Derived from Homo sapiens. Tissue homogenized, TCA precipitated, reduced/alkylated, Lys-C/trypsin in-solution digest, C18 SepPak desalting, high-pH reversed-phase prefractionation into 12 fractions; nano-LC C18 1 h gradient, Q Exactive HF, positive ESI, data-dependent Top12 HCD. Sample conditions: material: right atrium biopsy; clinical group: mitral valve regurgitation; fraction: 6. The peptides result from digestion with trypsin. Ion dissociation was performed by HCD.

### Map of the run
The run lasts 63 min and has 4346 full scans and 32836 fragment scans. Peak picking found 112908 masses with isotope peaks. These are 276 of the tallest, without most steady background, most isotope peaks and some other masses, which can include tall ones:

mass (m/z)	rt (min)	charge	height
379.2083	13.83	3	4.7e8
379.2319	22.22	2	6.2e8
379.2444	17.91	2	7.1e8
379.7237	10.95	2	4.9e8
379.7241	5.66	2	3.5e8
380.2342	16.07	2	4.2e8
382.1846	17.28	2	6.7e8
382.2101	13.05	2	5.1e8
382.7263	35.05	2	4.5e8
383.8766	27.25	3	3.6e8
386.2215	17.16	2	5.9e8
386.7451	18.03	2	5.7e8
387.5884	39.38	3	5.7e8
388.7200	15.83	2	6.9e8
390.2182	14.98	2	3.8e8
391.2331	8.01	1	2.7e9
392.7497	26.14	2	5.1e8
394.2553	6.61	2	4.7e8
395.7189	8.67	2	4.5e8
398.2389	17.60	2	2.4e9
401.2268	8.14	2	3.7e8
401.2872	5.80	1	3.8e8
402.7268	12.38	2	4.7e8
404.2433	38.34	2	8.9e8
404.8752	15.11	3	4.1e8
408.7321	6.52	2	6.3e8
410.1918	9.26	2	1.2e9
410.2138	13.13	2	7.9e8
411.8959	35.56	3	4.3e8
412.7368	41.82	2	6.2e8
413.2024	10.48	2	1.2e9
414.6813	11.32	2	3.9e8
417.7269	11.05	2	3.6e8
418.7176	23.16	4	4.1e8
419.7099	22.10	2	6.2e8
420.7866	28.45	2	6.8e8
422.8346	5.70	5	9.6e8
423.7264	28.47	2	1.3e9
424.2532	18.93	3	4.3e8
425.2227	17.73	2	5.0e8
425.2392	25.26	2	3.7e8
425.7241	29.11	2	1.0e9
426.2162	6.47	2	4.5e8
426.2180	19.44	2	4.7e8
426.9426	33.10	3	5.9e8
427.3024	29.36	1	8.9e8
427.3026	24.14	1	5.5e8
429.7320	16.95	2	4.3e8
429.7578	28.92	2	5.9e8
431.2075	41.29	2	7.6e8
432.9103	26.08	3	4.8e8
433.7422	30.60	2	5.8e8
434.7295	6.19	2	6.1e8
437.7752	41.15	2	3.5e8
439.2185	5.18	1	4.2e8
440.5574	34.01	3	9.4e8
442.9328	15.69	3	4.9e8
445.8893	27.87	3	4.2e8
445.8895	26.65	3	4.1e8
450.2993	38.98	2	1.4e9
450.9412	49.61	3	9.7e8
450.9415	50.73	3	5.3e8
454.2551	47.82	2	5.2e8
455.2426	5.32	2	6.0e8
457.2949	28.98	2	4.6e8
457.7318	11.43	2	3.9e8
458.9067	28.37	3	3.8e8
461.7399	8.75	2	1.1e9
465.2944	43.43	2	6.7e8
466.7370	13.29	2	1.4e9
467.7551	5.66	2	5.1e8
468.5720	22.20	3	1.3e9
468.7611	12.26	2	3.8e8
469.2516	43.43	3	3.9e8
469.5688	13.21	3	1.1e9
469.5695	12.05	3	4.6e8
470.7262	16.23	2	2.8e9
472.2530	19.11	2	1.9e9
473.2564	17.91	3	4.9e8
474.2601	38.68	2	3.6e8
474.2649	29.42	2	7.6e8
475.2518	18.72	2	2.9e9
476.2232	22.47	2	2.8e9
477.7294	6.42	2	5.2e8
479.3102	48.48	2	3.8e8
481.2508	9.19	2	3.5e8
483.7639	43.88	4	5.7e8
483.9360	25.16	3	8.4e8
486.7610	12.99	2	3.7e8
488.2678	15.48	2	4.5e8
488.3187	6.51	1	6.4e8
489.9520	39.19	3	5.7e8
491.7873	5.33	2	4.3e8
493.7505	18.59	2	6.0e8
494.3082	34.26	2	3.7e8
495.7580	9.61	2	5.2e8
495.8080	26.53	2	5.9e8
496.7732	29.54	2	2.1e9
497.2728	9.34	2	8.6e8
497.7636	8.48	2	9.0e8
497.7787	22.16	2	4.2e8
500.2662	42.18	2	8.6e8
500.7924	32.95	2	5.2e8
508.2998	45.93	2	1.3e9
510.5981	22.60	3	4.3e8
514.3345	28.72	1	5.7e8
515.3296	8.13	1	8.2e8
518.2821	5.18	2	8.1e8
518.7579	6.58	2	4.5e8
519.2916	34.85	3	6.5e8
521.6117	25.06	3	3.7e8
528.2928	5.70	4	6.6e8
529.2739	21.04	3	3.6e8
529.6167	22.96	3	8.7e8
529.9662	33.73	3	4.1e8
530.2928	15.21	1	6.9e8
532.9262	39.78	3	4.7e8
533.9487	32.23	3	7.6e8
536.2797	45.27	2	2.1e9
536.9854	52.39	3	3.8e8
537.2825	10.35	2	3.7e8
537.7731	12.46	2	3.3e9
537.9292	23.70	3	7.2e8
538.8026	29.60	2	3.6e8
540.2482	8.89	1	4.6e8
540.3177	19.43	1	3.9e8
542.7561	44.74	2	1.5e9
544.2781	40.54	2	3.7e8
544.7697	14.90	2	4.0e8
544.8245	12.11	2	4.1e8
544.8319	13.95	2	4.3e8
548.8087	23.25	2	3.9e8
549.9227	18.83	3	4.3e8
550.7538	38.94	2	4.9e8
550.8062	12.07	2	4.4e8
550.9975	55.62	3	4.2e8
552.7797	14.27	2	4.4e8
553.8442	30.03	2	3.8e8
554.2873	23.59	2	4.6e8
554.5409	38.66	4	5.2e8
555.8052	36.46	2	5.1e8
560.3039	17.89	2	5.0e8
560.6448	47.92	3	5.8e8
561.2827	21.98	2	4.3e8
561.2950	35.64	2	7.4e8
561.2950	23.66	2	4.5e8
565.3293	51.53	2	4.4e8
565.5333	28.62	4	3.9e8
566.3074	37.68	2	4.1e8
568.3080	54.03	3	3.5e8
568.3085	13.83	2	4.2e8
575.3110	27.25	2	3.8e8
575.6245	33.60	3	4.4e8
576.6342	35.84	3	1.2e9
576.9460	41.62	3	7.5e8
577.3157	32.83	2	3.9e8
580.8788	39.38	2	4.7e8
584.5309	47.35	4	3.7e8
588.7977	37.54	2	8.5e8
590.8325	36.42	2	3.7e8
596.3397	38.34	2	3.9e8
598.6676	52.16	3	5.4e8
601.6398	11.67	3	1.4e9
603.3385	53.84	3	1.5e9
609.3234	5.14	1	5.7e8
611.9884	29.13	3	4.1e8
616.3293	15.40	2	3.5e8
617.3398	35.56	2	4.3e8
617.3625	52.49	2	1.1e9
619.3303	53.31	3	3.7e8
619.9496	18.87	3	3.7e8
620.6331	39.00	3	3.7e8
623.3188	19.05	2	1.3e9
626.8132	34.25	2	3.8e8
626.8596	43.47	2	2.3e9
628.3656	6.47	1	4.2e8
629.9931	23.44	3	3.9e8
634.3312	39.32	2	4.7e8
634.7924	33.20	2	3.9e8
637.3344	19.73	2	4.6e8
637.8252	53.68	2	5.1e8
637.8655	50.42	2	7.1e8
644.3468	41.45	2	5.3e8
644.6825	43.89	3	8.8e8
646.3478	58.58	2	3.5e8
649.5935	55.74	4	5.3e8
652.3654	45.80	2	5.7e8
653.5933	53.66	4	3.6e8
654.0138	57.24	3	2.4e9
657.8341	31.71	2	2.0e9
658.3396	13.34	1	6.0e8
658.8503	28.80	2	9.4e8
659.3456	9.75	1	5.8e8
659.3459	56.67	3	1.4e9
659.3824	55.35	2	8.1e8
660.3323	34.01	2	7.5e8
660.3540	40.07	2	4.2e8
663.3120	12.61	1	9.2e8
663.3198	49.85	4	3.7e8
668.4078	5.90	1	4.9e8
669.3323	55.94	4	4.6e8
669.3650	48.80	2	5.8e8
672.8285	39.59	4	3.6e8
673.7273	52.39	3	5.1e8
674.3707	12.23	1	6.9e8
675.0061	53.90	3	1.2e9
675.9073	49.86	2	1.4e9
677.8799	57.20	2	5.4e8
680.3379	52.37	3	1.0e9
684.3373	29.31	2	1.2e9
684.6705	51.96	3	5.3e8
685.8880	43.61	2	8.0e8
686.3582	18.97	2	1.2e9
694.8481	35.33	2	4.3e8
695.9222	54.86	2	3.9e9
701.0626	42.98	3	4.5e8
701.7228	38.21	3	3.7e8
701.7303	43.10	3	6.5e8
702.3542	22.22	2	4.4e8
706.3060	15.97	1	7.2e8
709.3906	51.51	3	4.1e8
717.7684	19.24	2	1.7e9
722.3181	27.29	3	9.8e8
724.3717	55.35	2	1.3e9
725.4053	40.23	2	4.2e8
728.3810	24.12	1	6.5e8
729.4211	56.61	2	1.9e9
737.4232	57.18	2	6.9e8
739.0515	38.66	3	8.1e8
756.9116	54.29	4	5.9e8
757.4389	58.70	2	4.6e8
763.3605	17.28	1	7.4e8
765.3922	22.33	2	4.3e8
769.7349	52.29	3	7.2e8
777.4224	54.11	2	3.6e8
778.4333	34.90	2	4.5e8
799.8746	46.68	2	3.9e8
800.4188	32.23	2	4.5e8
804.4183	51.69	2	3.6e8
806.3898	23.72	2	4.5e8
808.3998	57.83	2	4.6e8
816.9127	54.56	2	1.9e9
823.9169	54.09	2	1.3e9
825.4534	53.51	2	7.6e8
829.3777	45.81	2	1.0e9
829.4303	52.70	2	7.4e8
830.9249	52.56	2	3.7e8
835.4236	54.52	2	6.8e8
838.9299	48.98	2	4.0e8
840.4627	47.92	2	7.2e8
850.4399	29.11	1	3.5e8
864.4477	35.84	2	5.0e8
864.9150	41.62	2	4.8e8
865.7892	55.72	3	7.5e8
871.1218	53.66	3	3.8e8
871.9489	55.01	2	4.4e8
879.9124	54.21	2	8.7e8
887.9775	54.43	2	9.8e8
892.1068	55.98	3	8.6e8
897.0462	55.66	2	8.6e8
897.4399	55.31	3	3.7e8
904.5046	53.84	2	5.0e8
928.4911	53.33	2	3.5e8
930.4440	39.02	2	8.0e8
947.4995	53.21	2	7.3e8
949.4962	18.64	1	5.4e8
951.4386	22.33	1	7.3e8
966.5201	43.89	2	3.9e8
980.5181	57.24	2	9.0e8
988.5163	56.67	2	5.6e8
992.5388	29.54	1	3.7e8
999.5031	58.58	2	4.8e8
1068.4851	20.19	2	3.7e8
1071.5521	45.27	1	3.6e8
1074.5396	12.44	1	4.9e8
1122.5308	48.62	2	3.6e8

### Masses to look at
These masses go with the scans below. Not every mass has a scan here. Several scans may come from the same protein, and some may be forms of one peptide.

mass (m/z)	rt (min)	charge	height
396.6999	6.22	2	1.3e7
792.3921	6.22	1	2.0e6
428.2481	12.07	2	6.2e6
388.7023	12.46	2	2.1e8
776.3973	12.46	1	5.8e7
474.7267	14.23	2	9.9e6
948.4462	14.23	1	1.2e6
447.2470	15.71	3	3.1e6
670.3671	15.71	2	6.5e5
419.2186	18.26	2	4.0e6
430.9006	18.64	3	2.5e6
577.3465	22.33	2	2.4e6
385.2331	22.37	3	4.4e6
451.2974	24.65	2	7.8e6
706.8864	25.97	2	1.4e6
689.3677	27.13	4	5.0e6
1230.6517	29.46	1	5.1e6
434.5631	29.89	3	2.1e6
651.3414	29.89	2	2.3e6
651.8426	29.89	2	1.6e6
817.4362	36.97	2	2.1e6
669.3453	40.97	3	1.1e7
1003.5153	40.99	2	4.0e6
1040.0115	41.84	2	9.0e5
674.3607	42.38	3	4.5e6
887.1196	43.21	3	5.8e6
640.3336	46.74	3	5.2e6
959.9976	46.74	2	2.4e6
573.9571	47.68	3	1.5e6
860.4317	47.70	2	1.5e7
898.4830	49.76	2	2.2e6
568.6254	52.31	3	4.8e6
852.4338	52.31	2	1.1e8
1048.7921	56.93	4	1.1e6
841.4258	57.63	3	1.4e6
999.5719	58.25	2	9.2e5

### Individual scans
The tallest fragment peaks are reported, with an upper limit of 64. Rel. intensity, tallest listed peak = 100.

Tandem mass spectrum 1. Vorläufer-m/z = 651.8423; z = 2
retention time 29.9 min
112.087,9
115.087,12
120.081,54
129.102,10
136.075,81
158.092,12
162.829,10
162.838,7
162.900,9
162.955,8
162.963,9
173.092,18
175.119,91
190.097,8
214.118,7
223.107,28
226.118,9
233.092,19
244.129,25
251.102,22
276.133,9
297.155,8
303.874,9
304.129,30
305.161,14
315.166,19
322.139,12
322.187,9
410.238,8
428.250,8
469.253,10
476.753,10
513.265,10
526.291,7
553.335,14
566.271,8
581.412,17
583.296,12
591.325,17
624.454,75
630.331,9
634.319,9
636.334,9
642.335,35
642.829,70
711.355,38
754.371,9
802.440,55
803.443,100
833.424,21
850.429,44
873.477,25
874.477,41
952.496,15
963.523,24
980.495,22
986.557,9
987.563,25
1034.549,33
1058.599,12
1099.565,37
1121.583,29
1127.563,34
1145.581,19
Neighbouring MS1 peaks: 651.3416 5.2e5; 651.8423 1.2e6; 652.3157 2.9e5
Ranking:
- YSALRQNFFR with an M+1 precursor (prob. 0.99)
Protein: Transmembrane protein 205 (TMEM205, Q6UW68)
Identified fragments:
  175.119 y1
  136.075 Y immonium
  642.829 prec-NH3++
  120.081 F immonium
  850.429 y6-NH3
  711.355 y5
  1099.565 a9
  642.335 prec-H2O++
  1127.563 b9
  1034.549 y8-NH3
  304.129 b3-H2O
  1121.583 y9-NH3
  223.107 a2
  963.523 y7-NH3
  980.495 b8
  251.102 b2
  833.424 b7
  233.092 b2-H2O
  591.325 b5
  952.496 a8
  305.161 y2-NH3
  158.092 y1-NH3
  322.139 b3
  583.296 y4
  469.253 y3
  112.087 R-NH3 immonium
  322.187 y2
  566.271 y4-NH3
  526.291 y8++

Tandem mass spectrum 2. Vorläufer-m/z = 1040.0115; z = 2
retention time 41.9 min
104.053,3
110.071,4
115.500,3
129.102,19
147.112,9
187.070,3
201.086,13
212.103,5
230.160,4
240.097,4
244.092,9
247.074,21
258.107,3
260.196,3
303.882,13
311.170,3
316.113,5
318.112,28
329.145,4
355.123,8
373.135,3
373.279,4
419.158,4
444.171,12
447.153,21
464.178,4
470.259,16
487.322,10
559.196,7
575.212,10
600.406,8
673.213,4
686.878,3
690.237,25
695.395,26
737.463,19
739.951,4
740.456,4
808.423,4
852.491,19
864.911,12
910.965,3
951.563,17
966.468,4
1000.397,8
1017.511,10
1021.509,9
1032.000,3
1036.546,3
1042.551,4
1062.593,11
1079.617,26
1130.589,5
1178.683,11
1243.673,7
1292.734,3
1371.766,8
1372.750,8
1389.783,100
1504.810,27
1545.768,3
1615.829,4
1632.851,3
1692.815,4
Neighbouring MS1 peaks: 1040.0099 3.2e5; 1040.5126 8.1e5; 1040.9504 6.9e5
Ranking:
- MDAEQDPNVQVDHLNLLK (prob. 0.99)
Protein: Nucleobindin-1 (NUCB1, Q02818)
Identified fragments:
  1389.783 y12
  318.112 b3
  1504.810 y13
  695.395 y12++
  1079.617 y9
  690.237 b6
  447.153 b4
  247.074 b2
  737.463 y6
  852.491 y7
  129.102 y1-H2O
  951.563 y8
  201.086 AE internal
  444.171 DAEQ internal
  1178.683 y10
  1062.593 y9-NH3
  487.322 y4
  575.212 b5
  244.092 QD internal
  147.112 y1
  355.123 EQD-H2O internal
  1372.750 y12-NH3
  1371.766 y12-H2O
  1000.397 b9
  600.406 y5
  316.113 DAE internal
  212.103 PN internal
  240.097 EQ-H2O internal
  373.279 y3
  329.145 AEQ internal
  110.071 H immonium
  419.158 a4
  808.423 y14-NH3++
  1615.829 y14-NH3
  673.213 b6-NH3
  187.070 DA internal
  373.135 EQD internal
  260.196 y2
  1292.734 y11
  258.107 EQ internal
  104.053 M immonium
  311.170 PNV internal
  1632.851 y14
  686.878 y12-NH3++

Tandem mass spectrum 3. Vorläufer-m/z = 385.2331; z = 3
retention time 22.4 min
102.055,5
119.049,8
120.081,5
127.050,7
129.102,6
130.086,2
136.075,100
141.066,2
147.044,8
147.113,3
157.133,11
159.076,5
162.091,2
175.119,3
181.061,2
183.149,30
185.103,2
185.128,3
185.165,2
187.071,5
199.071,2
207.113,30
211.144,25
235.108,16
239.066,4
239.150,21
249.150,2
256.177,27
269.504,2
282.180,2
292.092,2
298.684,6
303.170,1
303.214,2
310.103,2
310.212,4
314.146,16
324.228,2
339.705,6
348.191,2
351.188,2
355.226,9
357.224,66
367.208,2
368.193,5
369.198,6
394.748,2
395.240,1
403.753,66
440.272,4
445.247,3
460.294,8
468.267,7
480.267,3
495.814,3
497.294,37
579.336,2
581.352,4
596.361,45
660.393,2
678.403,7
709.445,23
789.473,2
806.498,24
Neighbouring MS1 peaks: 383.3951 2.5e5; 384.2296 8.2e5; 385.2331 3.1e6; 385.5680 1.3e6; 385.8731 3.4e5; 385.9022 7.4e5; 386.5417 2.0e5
Ranking:
- YALPLVGHRK (prob. 0.99)
Protein: Protein disulfide-isomerase A4 (PDIA4, P13667)
Identified fragments:
  136.075 Y immonium
  403.753 y7++
  596.361 y5
  497.294 y4
  207.113 a2
  183.149 LP-CO internal
  211.144 LP internal
  806.498 y7
  709.445 y6
  235.108 b2
  157.133 AL-CO internal
  355.226 y6++
  460.294 y8++
  298.684 y5++
  129.102 y1-H2O
  310.212 PLV internal
  440.272 y3
  185.128 AL internal
  147.113 y1
  495.814 y9++
  480.267 y4-NH3
  445.247 b4
  249.150 y4++
  324.228 LPL internal
  579.336 y5-NH3
  348.191 b3
  789.473 y7-NH3
  130.086 y1-NH3
  303.214 y2
  269.504 y7+++
  660.393 PLVGHR internal
  351.188 GHR internal
  282.180 ALP internal
  395.240 y7-NH3++

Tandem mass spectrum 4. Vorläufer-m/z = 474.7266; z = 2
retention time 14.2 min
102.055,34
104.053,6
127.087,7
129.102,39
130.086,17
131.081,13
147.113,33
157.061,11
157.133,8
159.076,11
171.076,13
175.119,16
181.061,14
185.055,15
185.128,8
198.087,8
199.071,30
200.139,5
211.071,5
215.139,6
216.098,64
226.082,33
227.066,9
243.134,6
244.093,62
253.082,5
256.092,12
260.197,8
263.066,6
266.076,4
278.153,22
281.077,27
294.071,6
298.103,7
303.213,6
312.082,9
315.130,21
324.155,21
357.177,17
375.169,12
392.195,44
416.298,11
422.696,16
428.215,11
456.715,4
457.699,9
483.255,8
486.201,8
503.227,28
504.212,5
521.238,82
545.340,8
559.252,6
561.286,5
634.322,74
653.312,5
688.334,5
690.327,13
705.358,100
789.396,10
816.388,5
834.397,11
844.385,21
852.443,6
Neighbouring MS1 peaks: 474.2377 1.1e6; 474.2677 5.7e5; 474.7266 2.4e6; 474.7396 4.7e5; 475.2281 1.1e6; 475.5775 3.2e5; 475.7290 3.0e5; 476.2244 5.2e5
Ranking:
- NEAIENMK (prob. 0.99)
Protein: Inactive phospholipase C-like protein 1 (PLCL1, Q15111)
Identified fragments:
  705.358 y6
  521.238 y4
  634.322 y5
  216.098 a2
  244.093 b2
  392.195 y3
  129.102 y1-H2O
  102.055 E immonium
  147.113 y1
  226.082 b2-H2O
  503.227 y4-H2O
  278.153 y2
  315.130 b3
  357.177 IEN internal
  130.086 y1-NH3
  375.169 y3-NH3
  428.215 b4
  834.397 y7
  227.066 b2-NH3
  185.128 AI internal
  157.133 AI-CO internal
  298.103 b3-NH3
  243.134 IE internal
  104.053 M immonium
  215.139 IE-CO internal
  688.334 y6-NH3
  504.212 y4-NH3
  816.388 y7-H2O

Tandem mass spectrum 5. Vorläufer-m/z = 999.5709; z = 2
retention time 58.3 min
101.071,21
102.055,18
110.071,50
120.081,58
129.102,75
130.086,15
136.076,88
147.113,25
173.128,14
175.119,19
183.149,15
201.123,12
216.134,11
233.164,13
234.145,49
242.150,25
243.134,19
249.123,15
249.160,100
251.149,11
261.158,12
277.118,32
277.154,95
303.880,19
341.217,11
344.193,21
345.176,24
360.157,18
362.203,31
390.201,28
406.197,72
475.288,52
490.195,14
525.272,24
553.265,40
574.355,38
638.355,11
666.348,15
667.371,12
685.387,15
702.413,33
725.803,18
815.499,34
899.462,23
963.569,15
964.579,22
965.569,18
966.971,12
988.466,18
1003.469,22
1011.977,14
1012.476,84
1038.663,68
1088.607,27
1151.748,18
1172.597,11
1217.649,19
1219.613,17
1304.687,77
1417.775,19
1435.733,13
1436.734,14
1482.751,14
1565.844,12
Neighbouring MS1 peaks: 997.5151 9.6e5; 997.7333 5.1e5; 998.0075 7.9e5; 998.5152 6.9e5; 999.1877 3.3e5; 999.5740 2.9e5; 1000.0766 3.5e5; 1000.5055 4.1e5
Ranking: no peptide assigned

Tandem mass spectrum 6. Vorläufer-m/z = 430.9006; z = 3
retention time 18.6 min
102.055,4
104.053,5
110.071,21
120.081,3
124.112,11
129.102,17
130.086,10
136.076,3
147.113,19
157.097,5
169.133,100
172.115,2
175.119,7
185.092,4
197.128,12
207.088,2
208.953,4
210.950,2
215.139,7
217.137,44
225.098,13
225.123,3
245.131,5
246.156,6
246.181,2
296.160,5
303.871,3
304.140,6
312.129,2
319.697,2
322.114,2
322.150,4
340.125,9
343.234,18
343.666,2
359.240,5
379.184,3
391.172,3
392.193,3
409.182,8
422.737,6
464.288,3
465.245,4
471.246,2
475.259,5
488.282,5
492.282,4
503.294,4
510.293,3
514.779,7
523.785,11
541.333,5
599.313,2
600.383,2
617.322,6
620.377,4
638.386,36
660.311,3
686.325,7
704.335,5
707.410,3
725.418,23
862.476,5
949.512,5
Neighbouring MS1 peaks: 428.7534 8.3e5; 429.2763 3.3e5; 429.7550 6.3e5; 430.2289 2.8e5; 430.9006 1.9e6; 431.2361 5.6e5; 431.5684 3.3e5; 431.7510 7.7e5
Ranking:
- LMPSHSPPTPVK (prob. 0.99)
Protein: Uncharacterized protein C6orf136 (C6orf136, Q5SQH8)
Identified fragments:
  169.133 PV-CO internal
  217.137 a2
  638.386 y6
  725.418 y7
  110.071 H immonium
  147.113 y1
  343.234 y3
  129.102 y1-H2O
  225.098 SH internal
  197.128 PV internal
  523.785 y10++
  130.086 y1-NH3
  409.182 PSHS internal
  514.779 y10-H2O++
  304.140 PSH-H2O internal
  422.737 y8-H2O++
  949.512 y9
  862.476 y8
  157.097 PS-CO internal
  245.131 b2
  296.160 PPT internal
  541.333 y5
  475.259 y9++
  104.053 M immonium
  620.377 y6-H2O
  322.150 PSH internal
  492.282 PPTPV internal
  185.092 PS internal
  707.410 y7-H2O
  312.129 SHS internal
  246.181 y2
  207.088 SH-H2O internal
  319.697 y6++

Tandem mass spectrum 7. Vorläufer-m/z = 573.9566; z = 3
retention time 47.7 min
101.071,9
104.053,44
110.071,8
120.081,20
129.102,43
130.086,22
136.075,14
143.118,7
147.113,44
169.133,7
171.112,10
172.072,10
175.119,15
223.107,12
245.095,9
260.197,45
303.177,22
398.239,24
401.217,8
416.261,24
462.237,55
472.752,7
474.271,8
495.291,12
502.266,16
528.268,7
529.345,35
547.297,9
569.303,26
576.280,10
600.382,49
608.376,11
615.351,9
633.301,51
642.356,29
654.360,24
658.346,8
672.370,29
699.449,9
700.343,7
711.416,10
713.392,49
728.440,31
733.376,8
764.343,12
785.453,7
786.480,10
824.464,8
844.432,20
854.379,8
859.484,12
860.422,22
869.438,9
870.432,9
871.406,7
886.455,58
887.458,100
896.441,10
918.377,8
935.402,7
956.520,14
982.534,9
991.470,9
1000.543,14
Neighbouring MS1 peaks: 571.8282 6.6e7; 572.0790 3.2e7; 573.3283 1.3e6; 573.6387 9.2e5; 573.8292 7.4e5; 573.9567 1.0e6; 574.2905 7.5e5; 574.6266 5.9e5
Ranking:
- TPVGFIGLGNMGNPM[Oxidation]AK (prob. 0.99)
Protein: 3-hydroxyisobutyrate dehydrogenase, mitochondrial (HIBADH, P31937)
Identified fragments:
  462.237 y4
  633.301 y6
  104.053 M immonium
  147.113 y1
  129.102 y1-H2O
  672.370 b7
  569.303 y6-CH4SO
  398.239 y4-CH4SO
  654.360 b7-H2O
  130.086 y1-NH3
  120.081 F immonium
  502.266 b5
  956.520 b10
  223.107 y4-NH3++
  764.343 y7
  576.280 y5
  171.112 a2
  615.351 b6
  474.271 a5
  824.464 b9-H2O
  918.377 y9-NH3
  401.217 PVGF internal
  935.402 y9
  871.406 y9-CH4SO
  700.343 y7-CH4SO
  785.453 b8

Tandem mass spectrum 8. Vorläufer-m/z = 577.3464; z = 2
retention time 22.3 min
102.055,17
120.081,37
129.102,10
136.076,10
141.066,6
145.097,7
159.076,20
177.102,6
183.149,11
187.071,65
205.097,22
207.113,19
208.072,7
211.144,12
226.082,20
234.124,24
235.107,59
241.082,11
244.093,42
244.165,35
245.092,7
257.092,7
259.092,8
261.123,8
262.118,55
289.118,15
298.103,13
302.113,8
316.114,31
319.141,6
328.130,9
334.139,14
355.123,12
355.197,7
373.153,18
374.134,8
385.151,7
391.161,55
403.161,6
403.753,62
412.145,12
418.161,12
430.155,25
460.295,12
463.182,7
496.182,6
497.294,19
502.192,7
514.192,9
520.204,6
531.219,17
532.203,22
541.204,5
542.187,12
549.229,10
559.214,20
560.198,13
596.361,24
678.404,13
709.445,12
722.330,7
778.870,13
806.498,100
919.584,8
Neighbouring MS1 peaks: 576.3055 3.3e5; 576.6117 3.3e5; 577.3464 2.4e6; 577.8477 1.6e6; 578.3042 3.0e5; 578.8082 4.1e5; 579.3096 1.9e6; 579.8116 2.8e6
The same neutral mass as scan 3, in a different charge state and at about the same time. Shared peaks include that scan's b2, y4, y5, y6, y7, y7++ and y8++.
Ranking:
- YALPLVGHRK (prob. 0.99)
Protein: Protein disulfide-isomerase A4 (PDIA4, P13667)
Identified fragments:
  806.498 y7
  403.753 y7++
  235.107 b2
  596.361 y5
  497.294 y4
  207.113 a2
  460.295 y8++
  709.445 y6
  136.076 Y immonium
  129.102 y1-H2O
  919.584 y8

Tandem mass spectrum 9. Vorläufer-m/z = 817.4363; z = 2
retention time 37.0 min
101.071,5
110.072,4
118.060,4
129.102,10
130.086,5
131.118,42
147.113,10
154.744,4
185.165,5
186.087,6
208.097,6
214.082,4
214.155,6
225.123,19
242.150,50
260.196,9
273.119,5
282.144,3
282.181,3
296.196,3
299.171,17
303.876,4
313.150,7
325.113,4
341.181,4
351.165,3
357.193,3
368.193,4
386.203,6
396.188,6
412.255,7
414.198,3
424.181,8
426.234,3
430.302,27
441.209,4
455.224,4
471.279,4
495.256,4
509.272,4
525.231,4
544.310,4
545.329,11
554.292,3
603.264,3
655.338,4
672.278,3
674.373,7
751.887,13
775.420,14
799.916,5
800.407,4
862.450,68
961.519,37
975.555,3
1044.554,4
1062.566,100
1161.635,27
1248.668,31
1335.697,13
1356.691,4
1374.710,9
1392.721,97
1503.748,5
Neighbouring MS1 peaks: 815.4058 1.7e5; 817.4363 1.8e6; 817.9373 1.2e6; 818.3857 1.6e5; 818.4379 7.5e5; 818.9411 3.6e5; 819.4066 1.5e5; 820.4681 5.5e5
Ranking:
- LQGSSVTVSTEDGLLK (prob. 0.99)
Protein: Protein FAM185A (FAM185A, Q8N0U4)
Identified fragments:
  1062.566 y10
  1392.721 y14
  862.450 y8
  242.150 b2
  961.519 y9
  1248.668 y12
  430.302 y4
  1161.635 y11
  225.123 b2-NH3
  299.171 b3
  775.420 y7
  751.887 y15-H2O++
  1335.697 y13
  545.329 y5
  129.102 y1-H2O
  147.113 y1
  1374.710 y14-H2O
  260.196 y2
  674.373 y6
  214.155 a2
  186.087 QG internal
  386.203 b4
  101.071 Q immonium
  130.086 y1-NH3
  273.119 QGS internal
  1503.748 y15-NH3
  368.193 b4-H2O
  455.224 b5-H2O
  1044.554 y10-H2O
  655.338 b7-H2O
  282.144 b3-NH3
  554.292 b6-H2O

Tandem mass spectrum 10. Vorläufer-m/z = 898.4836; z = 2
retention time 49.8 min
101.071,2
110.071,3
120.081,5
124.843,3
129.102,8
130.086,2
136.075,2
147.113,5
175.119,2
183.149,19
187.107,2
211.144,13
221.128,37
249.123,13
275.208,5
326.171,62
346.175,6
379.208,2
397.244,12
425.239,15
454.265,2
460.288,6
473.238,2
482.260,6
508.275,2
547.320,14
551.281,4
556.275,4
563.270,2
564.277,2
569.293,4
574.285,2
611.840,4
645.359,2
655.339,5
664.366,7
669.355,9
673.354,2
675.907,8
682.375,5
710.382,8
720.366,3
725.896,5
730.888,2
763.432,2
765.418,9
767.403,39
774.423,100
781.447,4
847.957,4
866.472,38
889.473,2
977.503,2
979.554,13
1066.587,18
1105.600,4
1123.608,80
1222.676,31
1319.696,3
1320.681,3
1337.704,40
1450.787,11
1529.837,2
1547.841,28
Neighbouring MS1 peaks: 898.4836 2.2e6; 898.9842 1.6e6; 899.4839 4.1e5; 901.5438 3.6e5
Ranking:
- TFPLDVGSIVGYSGQKK (prob. 0.99)
Protein: Prolyl endopeptidase (PREP, P48147)
Identified fragments:
  774.423 y15++
  1123.608 y11
  326.171 PLD internal
  1337.704 y13
  767.403 y7
  866.472 y8
  221.128 a2
  1222.676 y12
  1547.841 y15
  183.149 PL-CO internal
  1066.587 y10
  425.239 PLDV internal
  547.320 y5
  979.554 y9
  211.144 PL internal
  249.123 b2
  1450.787 y14
  765.418 y15-H2O++
  669.355 y13++
  129.102 y1-H2O
  710.382 y6
  460.288 y4
  346.175 b3
  482.260 PLDVG internal
  275.208 y2
  147.113 y1
  655.339 b6-H2O
  725.896 y14++
  120.081 F immonium
  847.957 y16++
  1105.600 y11-H2O
  569.293 PLDVGS internal
  556.275 b5-H2O
  611.840 y12++
  1319.696 y13-H2O
  1320.681 y13-NH3
  574.285 b5
  130.086 y1-NH3
  101.071 Q immonium
  673.354 b6
  473.238 FPLD internal
  889.473 prec-H2O++
  136.075 Y immonium
  1529.837 y15-H2O
  645.359 a6

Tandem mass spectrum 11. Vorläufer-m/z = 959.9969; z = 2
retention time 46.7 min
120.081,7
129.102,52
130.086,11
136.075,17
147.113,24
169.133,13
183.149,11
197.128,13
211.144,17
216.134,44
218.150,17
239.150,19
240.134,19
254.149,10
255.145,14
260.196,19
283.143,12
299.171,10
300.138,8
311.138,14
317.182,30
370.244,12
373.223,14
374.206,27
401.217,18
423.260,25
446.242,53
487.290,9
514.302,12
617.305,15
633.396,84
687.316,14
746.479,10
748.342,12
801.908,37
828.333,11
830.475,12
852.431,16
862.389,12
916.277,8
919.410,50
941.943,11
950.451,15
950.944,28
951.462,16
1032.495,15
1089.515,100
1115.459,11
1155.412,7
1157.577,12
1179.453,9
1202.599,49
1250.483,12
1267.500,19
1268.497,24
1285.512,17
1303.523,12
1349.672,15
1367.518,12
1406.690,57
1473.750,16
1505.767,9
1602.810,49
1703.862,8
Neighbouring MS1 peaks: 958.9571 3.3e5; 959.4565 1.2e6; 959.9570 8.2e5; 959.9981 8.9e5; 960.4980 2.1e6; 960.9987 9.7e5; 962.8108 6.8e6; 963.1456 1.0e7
Ranking:
- SKTPVGFIGLGNMGNPMAK (prob. 0.99)
Protein: 3-hydroxyisobutyrate dehydrogenase, mitochondrial (HIBADH, P31937)
Identified fragments:
  1089.515 y11
  1406.690 y14
  446.242 y4
  129.102 y1-H2O
  919.410 y9
  1202.599 y12
  1602.810 y16
  216.134 b2
  801.908 y16++
  317.182 b3
  147.113 y1
  401.217 PVGF internal
  218.150 y2
  1473.750 b15
  852.431 y17++
  617.305 y6
  1349.672 y13
  1032.495 y10
  197.128 PV internal
  169.133 PV-CO internal
  514.302 PVGFI internal
  830.475 b8
  862.389 y8
  748.342 y7
  130.086 y1-NH3
  299.171 b3-H2O
  254.149 PVG internal
  1505.767 y15
  300.138 PMA internal
  1703.862 y17
  120.081 F immonium

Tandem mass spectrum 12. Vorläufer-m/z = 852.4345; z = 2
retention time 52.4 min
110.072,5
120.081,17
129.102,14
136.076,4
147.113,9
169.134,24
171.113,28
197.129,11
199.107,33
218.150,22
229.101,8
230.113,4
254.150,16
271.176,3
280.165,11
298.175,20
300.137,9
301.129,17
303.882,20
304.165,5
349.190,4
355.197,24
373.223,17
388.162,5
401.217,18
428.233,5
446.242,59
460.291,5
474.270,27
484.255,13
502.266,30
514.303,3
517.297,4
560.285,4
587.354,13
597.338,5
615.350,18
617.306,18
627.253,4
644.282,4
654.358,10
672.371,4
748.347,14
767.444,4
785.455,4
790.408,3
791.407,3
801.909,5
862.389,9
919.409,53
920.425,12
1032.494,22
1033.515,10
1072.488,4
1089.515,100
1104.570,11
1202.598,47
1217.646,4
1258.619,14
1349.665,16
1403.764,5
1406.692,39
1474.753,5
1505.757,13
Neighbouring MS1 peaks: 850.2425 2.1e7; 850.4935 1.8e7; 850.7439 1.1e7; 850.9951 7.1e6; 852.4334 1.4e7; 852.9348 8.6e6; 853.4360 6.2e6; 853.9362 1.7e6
Compared with scan 7, this peptide measures about 15.99 Da lighter. Recurring here: that scan's b5, b6, b7, b8 and y1. Moved by the same mass: scan 7's y4 to 446.242, y5 to 560.285, y6 to 617.306, y7 to 748.347, y9 to 919.409.
Ranking:
- TPVGFIGLGNMGNPMAK (prob. 0.99)
Protein: 3-hydroxyisobutyrate dehydrogenase, mitochondrial (HIBADH, P31937)
Identified fragments:
  1089.515 y11
  446.242 y4
  919.409 y9
  1202.598 y12
  1406.692 y14
  199.107 b2
  502.266 b5
  171.113 a2
  474.270 a5
  355.197 b4
  169.134 PV-CO internal
  218.150 y2
  1032.494 y10
  298.175 b3
  401.217 PVGF internal
  615.350 b6
  617.306 y6
  120.081 F immonium
  1349.665 y13
  254.150 PVG internal
  129.102 y1-H2O
  1258.619 b13
  748.347 y7
  1505.757 y15
  587.354 a6
  484.255 b5-H2O
  197.129 PV internal
  280.165 b3-H2O
  654.358 b7-H2O
  147.113 y1
  300.137 PMA internal
  862.389 y8
  229.101 PM internal
  597.338 b6-H2O
  801.909 y16++
  428.233 y4-H2O
  304.165 VGF internal
  1072.488 y11-NH3
  785.455 b8
  672.371 b7
  349.190 y3
  767.444 b8-H2O
  560.285 y5
  514.303 PVGFI internal

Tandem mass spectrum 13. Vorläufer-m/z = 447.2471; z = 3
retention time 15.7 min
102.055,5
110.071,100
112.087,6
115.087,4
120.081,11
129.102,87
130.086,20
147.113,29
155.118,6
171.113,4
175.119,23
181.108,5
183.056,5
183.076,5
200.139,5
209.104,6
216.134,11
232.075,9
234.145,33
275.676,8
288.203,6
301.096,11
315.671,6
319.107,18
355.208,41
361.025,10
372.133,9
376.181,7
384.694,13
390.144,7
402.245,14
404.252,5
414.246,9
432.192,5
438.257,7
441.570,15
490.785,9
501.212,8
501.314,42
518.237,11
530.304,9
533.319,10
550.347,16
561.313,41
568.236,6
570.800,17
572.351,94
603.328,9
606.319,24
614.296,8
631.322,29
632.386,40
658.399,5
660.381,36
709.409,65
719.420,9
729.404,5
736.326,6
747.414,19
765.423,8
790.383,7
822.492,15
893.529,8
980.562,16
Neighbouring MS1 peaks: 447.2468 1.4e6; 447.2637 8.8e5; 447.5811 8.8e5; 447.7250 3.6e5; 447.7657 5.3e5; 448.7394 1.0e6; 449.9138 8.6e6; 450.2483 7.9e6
Ranking:
- KAC[Carbamidomethyl]SAIHAVNLR (prob. 0.99)
Protein: Protein flightless-1 homolog (FLII, Q13045)
Identified fragments:
  110.071 H immonium
  572.351 y5
  709.409 y6
  501.314 y4
  355.208 y6++
  631.322 b6
  606.319 y11++
  175.119 y1
  319.107 AC[Carbamidomethyl]S internal
  570.800 y10++
  980.562 y9
  822.492 y7
  441.570 prec-NH3+++
  402.245 y3
  384.694 b7++
  518.237 b5
  301.096 AC[Carbamidomethyl]S-H2O internal
  603.328 a6
  232.075 AC[Carbamidomethyl] internal
  490.785 y9++
  501.212 b5-NH3
  893.529 y8
  614.296 b6-NH3
  376.181 b7-NH3++
  390.144 AC[Carbamidomethyl]SA internal
  288.203 y2
  112.087 R-NH3 immonium
  209.104 HA internal
  432.192 C[Carbamidomethyl]SAI internal
  200.139 b2
  181.108 HA-CO internal
  171.113 AV internal

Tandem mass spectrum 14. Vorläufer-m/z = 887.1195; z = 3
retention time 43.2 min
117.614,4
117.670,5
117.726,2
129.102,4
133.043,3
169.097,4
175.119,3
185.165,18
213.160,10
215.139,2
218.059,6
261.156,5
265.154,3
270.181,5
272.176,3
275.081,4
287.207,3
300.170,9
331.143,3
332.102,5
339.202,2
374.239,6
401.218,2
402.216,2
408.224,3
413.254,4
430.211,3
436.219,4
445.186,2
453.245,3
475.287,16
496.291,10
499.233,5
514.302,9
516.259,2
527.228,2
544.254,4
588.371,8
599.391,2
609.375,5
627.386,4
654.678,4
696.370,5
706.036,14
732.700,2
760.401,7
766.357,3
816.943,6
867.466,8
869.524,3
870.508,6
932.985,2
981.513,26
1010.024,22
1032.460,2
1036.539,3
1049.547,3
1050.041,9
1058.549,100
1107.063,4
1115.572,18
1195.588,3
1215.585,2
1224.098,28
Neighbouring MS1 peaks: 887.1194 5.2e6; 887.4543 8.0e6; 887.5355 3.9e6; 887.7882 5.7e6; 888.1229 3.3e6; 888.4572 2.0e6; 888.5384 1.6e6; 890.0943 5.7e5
Ranking:
- VLGC[Carbamidomethyl]NPGPMTLQGTNTYLVGTGPRR (prob. 0.99)
Protein: Endoribonuclease LACTB2 (LACTB2, Q53H82)
Identified fragments:
  1058.549 y20++
  1224.098 y23++
  981.513 y18++
  1010.024 y19++
  1115.572 y21++
  185.165 a2
  213.160 b2
  1050.041 y20-NH3++
  867.466 y16++
  760.401 y14++
  816.943 y15++
  218.059 GC[Carbamidomethyl] internal
  696.370 y13++
  332.102 GC[Carbamidomethyl]N internal
  270.181 b3
  544.254 b5
  275.081 C[Carbamidomethyl]N internal
  1107.063 y21-NH3++
  133.043 C(cam) immonium
  1195.588 y22++
  331.143 LGC[Carbamidomethyl] internal
  1049.547 y20-H2O++
  430.211 b4
  175.119 y1
  527.228 b5-NH3
  402.216 a4
  445.186 LGC[Carbamidomethyl]N internal
  516.259 a5
  1215.585 y23-NH3++
  932.985 y17++
  215.139 TL internal

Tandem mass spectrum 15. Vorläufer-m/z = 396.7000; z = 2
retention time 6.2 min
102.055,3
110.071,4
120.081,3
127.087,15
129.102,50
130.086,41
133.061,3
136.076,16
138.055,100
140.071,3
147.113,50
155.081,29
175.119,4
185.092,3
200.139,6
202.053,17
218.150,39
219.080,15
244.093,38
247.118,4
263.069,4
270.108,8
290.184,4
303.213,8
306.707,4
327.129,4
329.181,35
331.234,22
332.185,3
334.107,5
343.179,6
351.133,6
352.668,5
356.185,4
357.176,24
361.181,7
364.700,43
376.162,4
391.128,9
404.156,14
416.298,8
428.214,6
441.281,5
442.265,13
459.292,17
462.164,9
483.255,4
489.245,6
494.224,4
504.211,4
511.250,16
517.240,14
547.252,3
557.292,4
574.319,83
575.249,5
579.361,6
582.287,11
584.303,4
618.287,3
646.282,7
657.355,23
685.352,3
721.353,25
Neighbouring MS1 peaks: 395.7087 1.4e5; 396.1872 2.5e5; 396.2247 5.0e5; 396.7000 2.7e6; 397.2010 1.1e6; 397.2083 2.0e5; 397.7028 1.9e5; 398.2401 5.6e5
Ranking:
- AM[Oxidation]DQLAK (prob. 0.99)
Protein: Adipogenesis regulatory factor (ADIRF, Q15847)
Identified fragments:
  574.319 y5
  129.102 y1-H2O
  147.113 y1
  364.700 prec-CH4SO++
  130.086 y1-NH3
  218.150 y2
  329.181 y6-CH4SO++
  155.081 b2-CH4SO
  721.353 y6
  357.176 DQL internal
  657.355 y6-CH4SO
  331.234 y3
  459.292 y4
  511.250 b5-CH4SO
  219.080 b2
  442.265 y4-NH3
  582.287 b6-CH4SO
  391.128 M[Oxidation]DQ internal
  462.164 b4
  270.108 b3-CH4SO
  361.181 y6++
  646.282 b6
  200.139 y2-H2O
  428.214 DQLA internal
  441.281 y4-H2O
  352.668 y6-NH3++
  334.107 b3
  575.249 b5
  504.211 M[Oxidation]DQL internal
  557.292 y5-NH3
  618.287 a6
  547.252 a5

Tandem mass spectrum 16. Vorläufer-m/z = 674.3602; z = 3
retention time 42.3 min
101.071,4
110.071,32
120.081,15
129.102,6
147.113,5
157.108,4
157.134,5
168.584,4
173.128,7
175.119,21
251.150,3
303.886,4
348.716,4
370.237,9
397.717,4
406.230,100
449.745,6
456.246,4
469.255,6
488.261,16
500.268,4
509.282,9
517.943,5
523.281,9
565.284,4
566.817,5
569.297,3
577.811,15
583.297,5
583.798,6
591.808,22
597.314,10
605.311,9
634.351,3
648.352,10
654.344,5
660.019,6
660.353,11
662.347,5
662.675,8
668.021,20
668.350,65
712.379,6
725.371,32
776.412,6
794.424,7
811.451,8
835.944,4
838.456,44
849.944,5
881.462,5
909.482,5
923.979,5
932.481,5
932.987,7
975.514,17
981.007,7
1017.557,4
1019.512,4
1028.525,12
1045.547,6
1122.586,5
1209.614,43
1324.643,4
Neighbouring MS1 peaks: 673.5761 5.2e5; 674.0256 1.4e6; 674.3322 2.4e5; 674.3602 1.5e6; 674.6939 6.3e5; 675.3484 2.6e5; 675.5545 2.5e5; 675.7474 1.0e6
Ranking: no peptide assigned

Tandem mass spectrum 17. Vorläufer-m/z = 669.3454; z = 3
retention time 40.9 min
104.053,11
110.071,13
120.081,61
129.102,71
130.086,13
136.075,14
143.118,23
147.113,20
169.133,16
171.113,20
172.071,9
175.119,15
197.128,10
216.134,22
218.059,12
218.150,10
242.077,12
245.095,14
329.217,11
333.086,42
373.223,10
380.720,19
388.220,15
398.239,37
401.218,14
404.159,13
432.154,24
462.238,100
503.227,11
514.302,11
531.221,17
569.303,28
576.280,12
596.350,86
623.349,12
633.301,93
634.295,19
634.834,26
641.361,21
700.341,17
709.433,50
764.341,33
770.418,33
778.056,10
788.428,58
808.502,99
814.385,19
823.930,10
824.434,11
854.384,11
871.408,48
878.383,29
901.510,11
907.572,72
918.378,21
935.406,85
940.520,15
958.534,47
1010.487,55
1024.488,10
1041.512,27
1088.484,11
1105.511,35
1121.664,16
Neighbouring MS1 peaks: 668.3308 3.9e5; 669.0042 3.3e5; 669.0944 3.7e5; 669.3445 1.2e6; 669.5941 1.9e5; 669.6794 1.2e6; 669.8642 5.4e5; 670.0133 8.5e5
Against scan 7, this peptide measures about 286.17 Da heavier. The peaks in common include that scan's y1, y4, y5, y6, y7 and y9. Moved by the same mass: that scan's b5 to 788.428 (b8 here), b6 to 901.510 (b9 here), b7 to 958.534 (b10 here).
Ranking:
- ASKTPVGFIGLGNMGNPM[Oxidation]AK (prob. 0.90)
- ASKTPVGFIGLGNMGNP[Oxidation]MAK (prob. 0.05)
These differ only in where the modification sits.
Protein: 3-hydroxyisobutyrate dehydrogenase, mitochondrial (HIBADH, P31937)
Identified fragments, assuming the first:
  462.238 y4
  633.301 y6
  935.406 y9
  129.102 y1-H2O
  120.081 F immonium
  788.428 b8
  871.408 y9-CH4SO
  958.534 b10
  398.239 y4-CH4SO
  1105.511 y11
  764.341 y7
  770.418 b8-H2O
  878.383 y8
  569.303 y6-CH4SO
  1041.512 y11-CH4SO
  143.118 IG-CO internal
  216.134 SK internal
  918.378 y9-NH3
  641.361 b7
  171.113 IG internal
  147.113 y1
  814.385 y8-CH4SO
  700.341 y7-CH4SO
  169.133 PV-CO internal
  940.520 b10-H2O
  388.220 b4
  401.218 PVGF internal
  245.095 PM[Oxidation] internal
  130.086 y1-NH3
  623.349 b7-H2O
  576.280 y5
  1088.484 y11-NH3
  901.510 b9
  104.053 M immonium
  514.302 PVGFI internal
  218.150 y2
  197.128 PV internal
  172.071 GN internal

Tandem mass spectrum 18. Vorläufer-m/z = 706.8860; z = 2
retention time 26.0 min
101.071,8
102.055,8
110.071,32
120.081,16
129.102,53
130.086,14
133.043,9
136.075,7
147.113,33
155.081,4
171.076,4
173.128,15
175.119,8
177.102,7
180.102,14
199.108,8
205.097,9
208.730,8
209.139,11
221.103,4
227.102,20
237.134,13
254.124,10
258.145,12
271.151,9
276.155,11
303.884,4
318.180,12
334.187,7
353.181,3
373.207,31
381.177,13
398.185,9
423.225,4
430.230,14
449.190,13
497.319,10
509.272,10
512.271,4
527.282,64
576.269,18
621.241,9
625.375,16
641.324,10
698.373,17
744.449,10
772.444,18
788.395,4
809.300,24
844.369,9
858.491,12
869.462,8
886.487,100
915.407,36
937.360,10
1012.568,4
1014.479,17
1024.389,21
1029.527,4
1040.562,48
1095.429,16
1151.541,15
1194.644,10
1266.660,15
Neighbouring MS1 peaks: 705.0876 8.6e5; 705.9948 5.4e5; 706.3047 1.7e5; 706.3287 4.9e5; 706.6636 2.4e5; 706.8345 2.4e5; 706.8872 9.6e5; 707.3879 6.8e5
Ranking:
- NRIIQFNPGPEK (prob. 0.99)
Protein: Glucosamine-6-phosphate deaminase 1 (GNPDA1, P46926)
Identified fragments:
  886.487 b7
  527.282 y5
  129.102 y1-H2O
  1040.562 b9
  147.113 y1
  373.207 y3
  227.102 PE internal
  772.444 b6
  698.373 prec-NH3++
  625.375 b5
  120.081 F immonium
  1266.660 b11
  430.230 y4
  130.086 y1-NH3
  381.177 PGPE internal
  258.145 y2-H2O
  858.491 a7
  276.155 y2
  497.319 b4
  254.124 b2-NH3
  509.272 y5-H2O
  744.449 a6
  641.324 y6
  271.151 b2
  101.071 Q immonium
  102.055 E immonium
  199.108 PE-CO internal
  869.462 b7-NH3
  1012.568 a9
  788.395 y7
  1029.527 y9
  512.271 b9-NH3++
  155.081 PG internal

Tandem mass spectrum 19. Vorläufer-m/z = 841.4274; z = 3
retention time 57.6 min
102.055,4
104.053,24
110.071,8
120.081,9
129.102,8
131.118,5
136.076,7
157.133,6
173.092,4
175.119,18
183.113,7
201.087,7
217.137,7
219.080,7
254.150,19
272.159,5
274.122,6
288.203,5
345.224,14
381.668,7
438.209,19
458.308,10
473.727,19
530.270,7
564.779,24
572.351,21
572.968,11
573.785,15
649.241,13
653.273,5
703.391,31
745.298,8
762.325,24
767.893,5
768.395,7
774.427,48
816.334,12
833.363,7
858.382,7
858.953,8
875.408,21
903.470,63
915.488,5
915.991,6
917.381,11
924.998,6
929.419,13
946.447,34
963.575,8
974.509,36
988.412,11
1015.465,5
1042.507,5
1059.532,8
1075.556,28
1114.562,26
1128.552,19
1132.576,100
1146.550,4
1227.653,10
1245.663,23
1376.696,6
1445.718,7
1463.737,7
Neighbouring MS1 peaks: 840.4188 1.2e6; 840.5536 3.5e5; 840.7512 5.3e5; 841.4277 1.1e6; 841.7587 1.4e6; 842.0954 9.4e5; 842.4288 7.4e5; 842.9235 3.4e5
Ranking:
- IC[Carbamidomethyl]NNM[Oxidation]LLAISMIGTAEAMNLGIR (prob. 0.99)
Protein: 3-hydroxyisobutyrate dehydrogenase, mitochondrial (HIBADH, P31937)
Identified fragments:
  1132.576 y11
  903.470 y8
  774.427 y7
  974.509 y9
  946.447 b8
  703.391 y6
  1075.556 y10
  1114.562 y11-H2O
  104.053 M immonium
  762.325 b6
  1245.663 y12
  875.408 b7
  572.351 y5
  1128.552 b10-H2O
  254.150 AIS-H2O internal
  175.119 y1
  345.224 y3
  649.241 b5
  929.419 b8-NH3
  1227.653 y12-H2O
  458.308 y4
  745.298 b6-NH3
  1059.532 b9
  1463.737 y14
  1445.718 y14-H2O
  219.080 SM internal
  858.382 b7-NH3
  201.087 AE internal
  274.122 b2
  1376.696 y13
  272.159 AIS internal
  1042.507 b9-NH3
  288.203 y2
  173.092 TA internal
  102.055 E immonium

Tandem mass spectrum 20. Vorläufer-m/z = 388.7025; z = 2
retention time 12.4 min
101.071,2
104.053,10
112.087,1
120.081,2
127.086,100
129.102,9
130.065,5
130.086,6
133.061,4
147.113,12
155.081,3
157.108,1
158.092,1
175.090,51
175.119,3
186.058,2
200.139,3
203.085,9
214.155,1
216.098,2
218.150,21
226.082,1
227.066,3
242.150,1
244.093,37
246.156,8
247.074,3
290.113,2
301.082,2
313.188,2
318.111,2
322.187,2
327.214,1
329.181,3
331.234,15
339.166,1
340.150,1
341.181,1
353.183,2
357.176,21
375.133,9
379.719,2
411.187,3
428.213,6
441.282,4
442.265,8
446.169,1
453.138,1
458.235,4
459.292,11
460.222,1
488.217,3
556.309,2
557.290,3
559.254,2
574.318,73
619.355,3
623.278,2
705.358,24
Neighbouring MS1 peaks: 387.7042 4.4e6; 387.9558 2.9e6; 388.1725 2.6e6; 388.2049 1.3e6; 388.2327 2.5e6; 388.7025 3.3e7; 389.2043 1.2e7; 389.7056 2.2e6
Relative to scan 15, this peptide measures about 16.00 Da lighter. Shared peaks include that scan's y1, y2, y3, y4 and y5. Shifted by that mass: that scan's b2 to 203.085, b3 to 318.111, b4 to 446.169, b5 to 559.254, y6 to 705.358.
Ranking:
- AMDQLAK (prob. 0.99)
Protein: Adipogenesis regulatory factor (ADIRF, Q15847)
Identified fragments:
  574.318 y5
  175.090 a2
  244.093 DQ internal
  705.358 y6
  218.150 y2
  357.176 DQL internal
  331.234 y3
  147.113 y1
  459.292 y4
  104.053 M immonium
  203.085 b2
  129.102 y1-H2O
  375.133 MDQ internal
  442.265 y4-NH3
  130.086 y1-NH3
  428.213 DQLA internal
  441.282 y4-H2O
  200.139 y2-H2O
  557.290 y5-NH3
  488.217 MDQL internal
  247.074 MD internal
  101.071 Q immonium
  556.309 y5-H2O
  318.111 b3
  559.254 b5
  353.183 y6++
  290.113 a3
  216.098 DQ-CO internal
  313.188 QLA internal
  446.169 b4
  242.150 QL internal
  214.155 QL-CO internal

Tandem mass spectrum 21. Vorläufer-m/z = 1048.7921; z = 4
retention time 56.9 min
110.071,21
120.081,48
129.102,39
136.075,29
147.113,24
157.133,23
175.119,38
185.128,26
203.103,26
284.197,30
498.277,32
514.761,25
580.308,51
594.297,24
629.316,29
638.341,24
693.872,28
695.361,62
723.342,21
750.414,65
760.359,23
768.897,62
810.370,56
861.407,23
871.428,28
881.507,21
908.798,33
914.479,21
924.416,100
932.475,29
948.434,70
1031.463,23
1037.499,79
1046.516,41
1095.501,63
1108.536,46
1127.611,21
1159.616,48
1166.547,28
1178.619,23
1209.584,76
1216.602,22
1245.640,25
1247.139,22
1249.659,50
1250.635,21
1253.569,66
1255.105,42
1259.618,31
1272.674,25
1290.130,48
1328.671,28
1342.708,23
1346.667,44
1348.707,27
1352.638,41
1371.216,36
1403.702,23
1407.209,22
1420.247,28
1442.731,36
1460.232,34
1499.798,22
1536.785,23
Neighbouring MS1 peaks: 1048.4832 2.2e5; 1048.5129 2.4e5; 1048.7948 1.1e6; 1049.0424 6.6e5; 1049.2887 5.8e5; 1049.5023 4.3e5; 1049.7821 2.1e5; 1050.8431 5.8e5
Ranking:
- ERFSPLTTNLINLLAENGRLSNTQGVVSAFSTMMSVHR with an M+1 precursor (prob. 0.85)
Protein: ATP synthase peripheral stalk subunit OSCP, mitochondrial (ATP5PO, P48047)
Identified fragments:
  948.434 y8
  1253.569 y11
  750.414 b13++
  1095.501 y9
  580.308 b10++
  1290.130 y24++
  120.081 F immonium
  1159.616 b10
  1346.667 y25++
  1046.516 b9
  1352.638 y12
  175.119 y1
  1460.232 y27++
  498.277 y4
  932.475 b8
  629.316 y5
  1420.247 b26++
  1166.547 y10
  693.872 b12++
  203.103 TT internal
  185.128 LA internal
  514.761 b9-H2O++
  1272.674 b11
  861.407 y7
  760.359 y6
  157.133 LA-CO internal
  1499.798 b13
  914.479 b8-H2O
  110.071 H immonium

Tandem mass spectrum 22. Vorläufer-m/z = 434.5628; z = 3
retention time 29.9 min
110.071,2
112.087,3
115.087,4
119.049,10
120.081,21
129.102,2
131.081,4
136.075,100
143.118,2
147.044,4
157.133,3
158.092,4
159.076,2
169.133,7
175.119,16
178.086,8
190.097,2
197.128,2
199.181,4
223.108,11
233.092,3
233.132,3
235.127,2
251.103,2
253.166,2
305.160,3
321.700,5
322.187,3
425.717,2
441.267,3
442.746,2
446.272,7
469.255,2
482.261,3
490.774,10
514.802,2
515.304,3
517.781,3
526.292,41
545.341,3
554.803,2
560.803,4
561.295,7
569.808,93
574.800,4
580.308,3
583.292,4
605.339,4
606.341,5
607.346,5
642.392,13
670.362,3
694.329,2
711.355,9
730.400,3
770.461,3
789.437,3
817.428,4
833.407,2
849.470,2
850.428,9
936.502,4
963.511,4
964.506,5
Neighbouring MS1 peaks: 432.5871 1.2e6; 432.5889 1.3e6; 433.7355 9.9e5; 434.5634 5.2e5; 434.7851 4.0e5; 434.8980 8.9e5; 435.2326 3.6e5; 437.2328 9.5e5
Ranking:
- YSALRQNFFR (prob. 0.99)
Protein: Transmembrane protein 205 (TMEM205, Q6UW68)
Identified fragments:
  136.075 Y immonium
  569.808 y9++
  526.292 y8++
  120.081 F immonium
  175.119 y1
  223.108 a2
  490.774 y7++
  711.355 y5
  850.428 y6-NH3
  561.295 y9-NH3++
  158.092 y1-NH3
  583.292 y4
  131.081 SA-CO internal
  963.511 y7-NH3
  560.803 y9-H2O++
  305.160 y2-NH3
  322.187 y2
  517.781 y8-NH3++
  233.092 b2-H2O
  112.087 R-NH3 immonium
  482.261 y7-NH3++
  159.076 SA internal
  425.717 y6-NH3++
  251.103 b2
  469.255 y3
  694.329 y5-NH3

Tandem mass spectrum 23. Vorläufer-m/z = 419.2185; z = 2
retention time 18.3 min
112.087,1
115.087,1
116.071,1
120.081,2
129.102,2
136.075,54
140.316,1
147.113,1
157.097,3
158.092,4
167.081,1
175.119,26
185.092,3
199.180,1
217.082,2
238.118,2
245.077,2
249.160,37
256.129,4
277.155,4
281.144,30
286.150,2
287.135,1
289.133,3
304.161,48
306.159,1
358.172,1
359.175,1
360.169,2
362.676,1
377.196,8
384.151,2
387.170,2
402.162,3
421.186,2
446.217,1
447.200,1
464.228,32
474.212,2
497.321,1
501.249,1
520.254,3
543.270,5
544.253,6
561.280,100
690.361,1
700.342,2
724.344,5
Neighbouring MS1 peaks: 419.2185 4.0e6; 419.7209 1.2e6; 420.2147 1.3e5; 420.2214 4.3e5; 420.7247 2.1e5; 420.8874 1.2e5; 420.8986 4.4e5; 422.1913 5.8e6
Ranking:
- IYPSAMR (prob. 0.99)
Protein: Inactive phospholipase C-like protein 1 (PLCL1, Q15111)
Identified fragments:
  561.280 y5
  136.075 Y immonium
  249.160 a2
  464.228 y4
  281.144 y5++
  175.119 y1
  377.196 y3
  544.253 y5-NH3
  724.344 y6
  543.270 y5-H2O
  277.155 b2
  256.129 PSA internal
  158.092 y1-NH3
  185.092 PS internal
  289.133 y2-NH3
  157.097 PS-CO internal
  238.118 PSA-H2O internal
  360.169 y3-NH3
  387.170 PSAM internal
  112.087 R-NH3 immonium
  447.200 y4-NH3
  306.159 y2
  362.676 y6++
  167.081 PS-H2O internal
  446.217 y4-H2O

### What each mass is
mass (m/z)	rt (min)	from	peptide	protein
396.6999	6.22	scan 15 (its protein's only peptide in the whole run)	AM[Oxidation]DQLAK	ADIRF (rests on one peptide)
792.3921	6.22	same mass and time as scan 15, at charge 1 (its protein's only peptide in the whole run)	AM[Oxidation]DQLAK	ADIRF (rests on one peptide)
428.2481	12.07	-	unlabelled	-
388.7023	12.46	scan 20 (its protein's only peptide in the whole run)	AMDQLAK	ADIRF (rests on one peptide)
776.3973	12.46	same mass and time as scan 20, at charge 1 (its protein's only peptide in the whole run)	AMDQLAK	ADIRF (rests on one peptide)
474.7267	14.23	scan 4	NEAIENMK	PLCL1
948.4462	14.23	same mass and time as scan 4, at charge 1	NEAIENMK	PLCL1
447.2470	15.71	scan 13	KAC[Carbamidomethyl]SAIHAVNLR	FLII
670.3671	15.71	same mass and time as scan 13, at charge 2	KAC[Carbamidomethyl]SAIHAVNLR	FLII
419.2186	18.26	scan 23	IYPSAMR	PLCL1
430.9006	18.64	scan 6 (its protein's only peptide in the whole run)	LMPSHSPPTPVK	C6orf136 (rests on one peptide)
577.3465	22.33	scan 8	YALPLVGHRK	PDIA4
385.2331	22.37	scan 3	YALPLVGHRK	PDIA4
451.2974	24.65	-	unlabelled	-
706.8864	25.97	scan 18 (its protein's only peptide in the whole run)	NRIIQFNPGPEK	GNPDA1 (rests on one peptide)
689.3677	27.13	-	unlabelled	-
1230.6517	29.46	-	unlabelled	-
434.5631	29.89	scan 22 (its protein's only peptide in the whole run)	YSALRQNFFR	TMEM205 (rests on one peptide)
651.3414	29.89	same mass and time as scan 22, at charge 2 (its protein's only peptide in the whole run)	YSALRQNFFR	TMEM205 (rests on one peptide)
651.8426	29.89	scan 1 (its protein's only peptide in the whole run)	YSALRQNFFR with an M+1 precursor	TMEM205 (rests on one peptide)
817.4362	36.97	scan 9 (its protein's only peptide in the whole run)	LQGSSVTVSTEDGLLK	FAM185A (rests on one peptide)
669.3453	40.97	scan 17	ASKTPVGFIGLGNMGNPM[Oxidation]AK (site uncertain)	HIBADH
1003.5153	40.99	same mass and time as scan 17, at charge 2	ASKTPVGFIGLGNMGNPM[Oxidation]AK (site uncertain)	HIBADH
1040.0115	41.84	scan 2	MDAEQDPNVQVDHLNLLK	NUCB1
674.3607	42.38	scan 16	unlabelled	-
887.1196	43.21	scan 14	VLGC[Carbamidomethyl]NPGPMTLQGTNTYLVGTGPRR	LACTB2
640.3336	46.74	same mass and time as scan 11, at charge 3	SKTPVGFIGLGNMGNPMAK	HIBADH
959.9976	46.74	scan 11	SKTPVGFIGLGNMGNPMAK	HIBADH
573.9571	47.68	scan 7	TPVGFIGLGNMGNPM[Oxidation]AK	HIBADH
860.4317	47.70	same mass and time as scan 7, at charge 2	TPVGFIGLGNMGNPM[Oxidation]AK	HIBADH
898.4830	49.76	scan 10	TFPLDVGSIVGYSGQKK	PREP
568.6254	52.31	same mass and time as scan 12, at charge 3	TPVGFIGLGNMGNPMAK	HIBADH
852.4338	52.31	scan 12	TPVGFIGLGNMGNPMAK	HIBADH
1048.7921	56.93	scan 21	ERFSPLTTNLINLLAENGRLSNTQGVVSAFSTMMSVHR with an M+1 precursor	ATP5PO
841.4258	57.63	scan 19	IC[Carbamidomethyl]NNM[Oxidation]LLAISMIGTAEAMNLGIR	HIBADH
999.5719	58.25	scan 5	unlabelled	-

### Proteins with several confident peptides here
- Scans 4 and 23: 2 peptides of Inactive phospholipase C-like protein 1 (PLCL1, Q15111). These scans cover residues 642-648 and 1046-1053 of its 1095 residues.
- Scans 7, 11, 12, 17 and 19: 4 peptides of 3-hydroxyisobutyrate dehydrogenase, mitochondrial (HIBADH, P31937). These scans cover residues 37-56 and 210-232 of its 336 residues.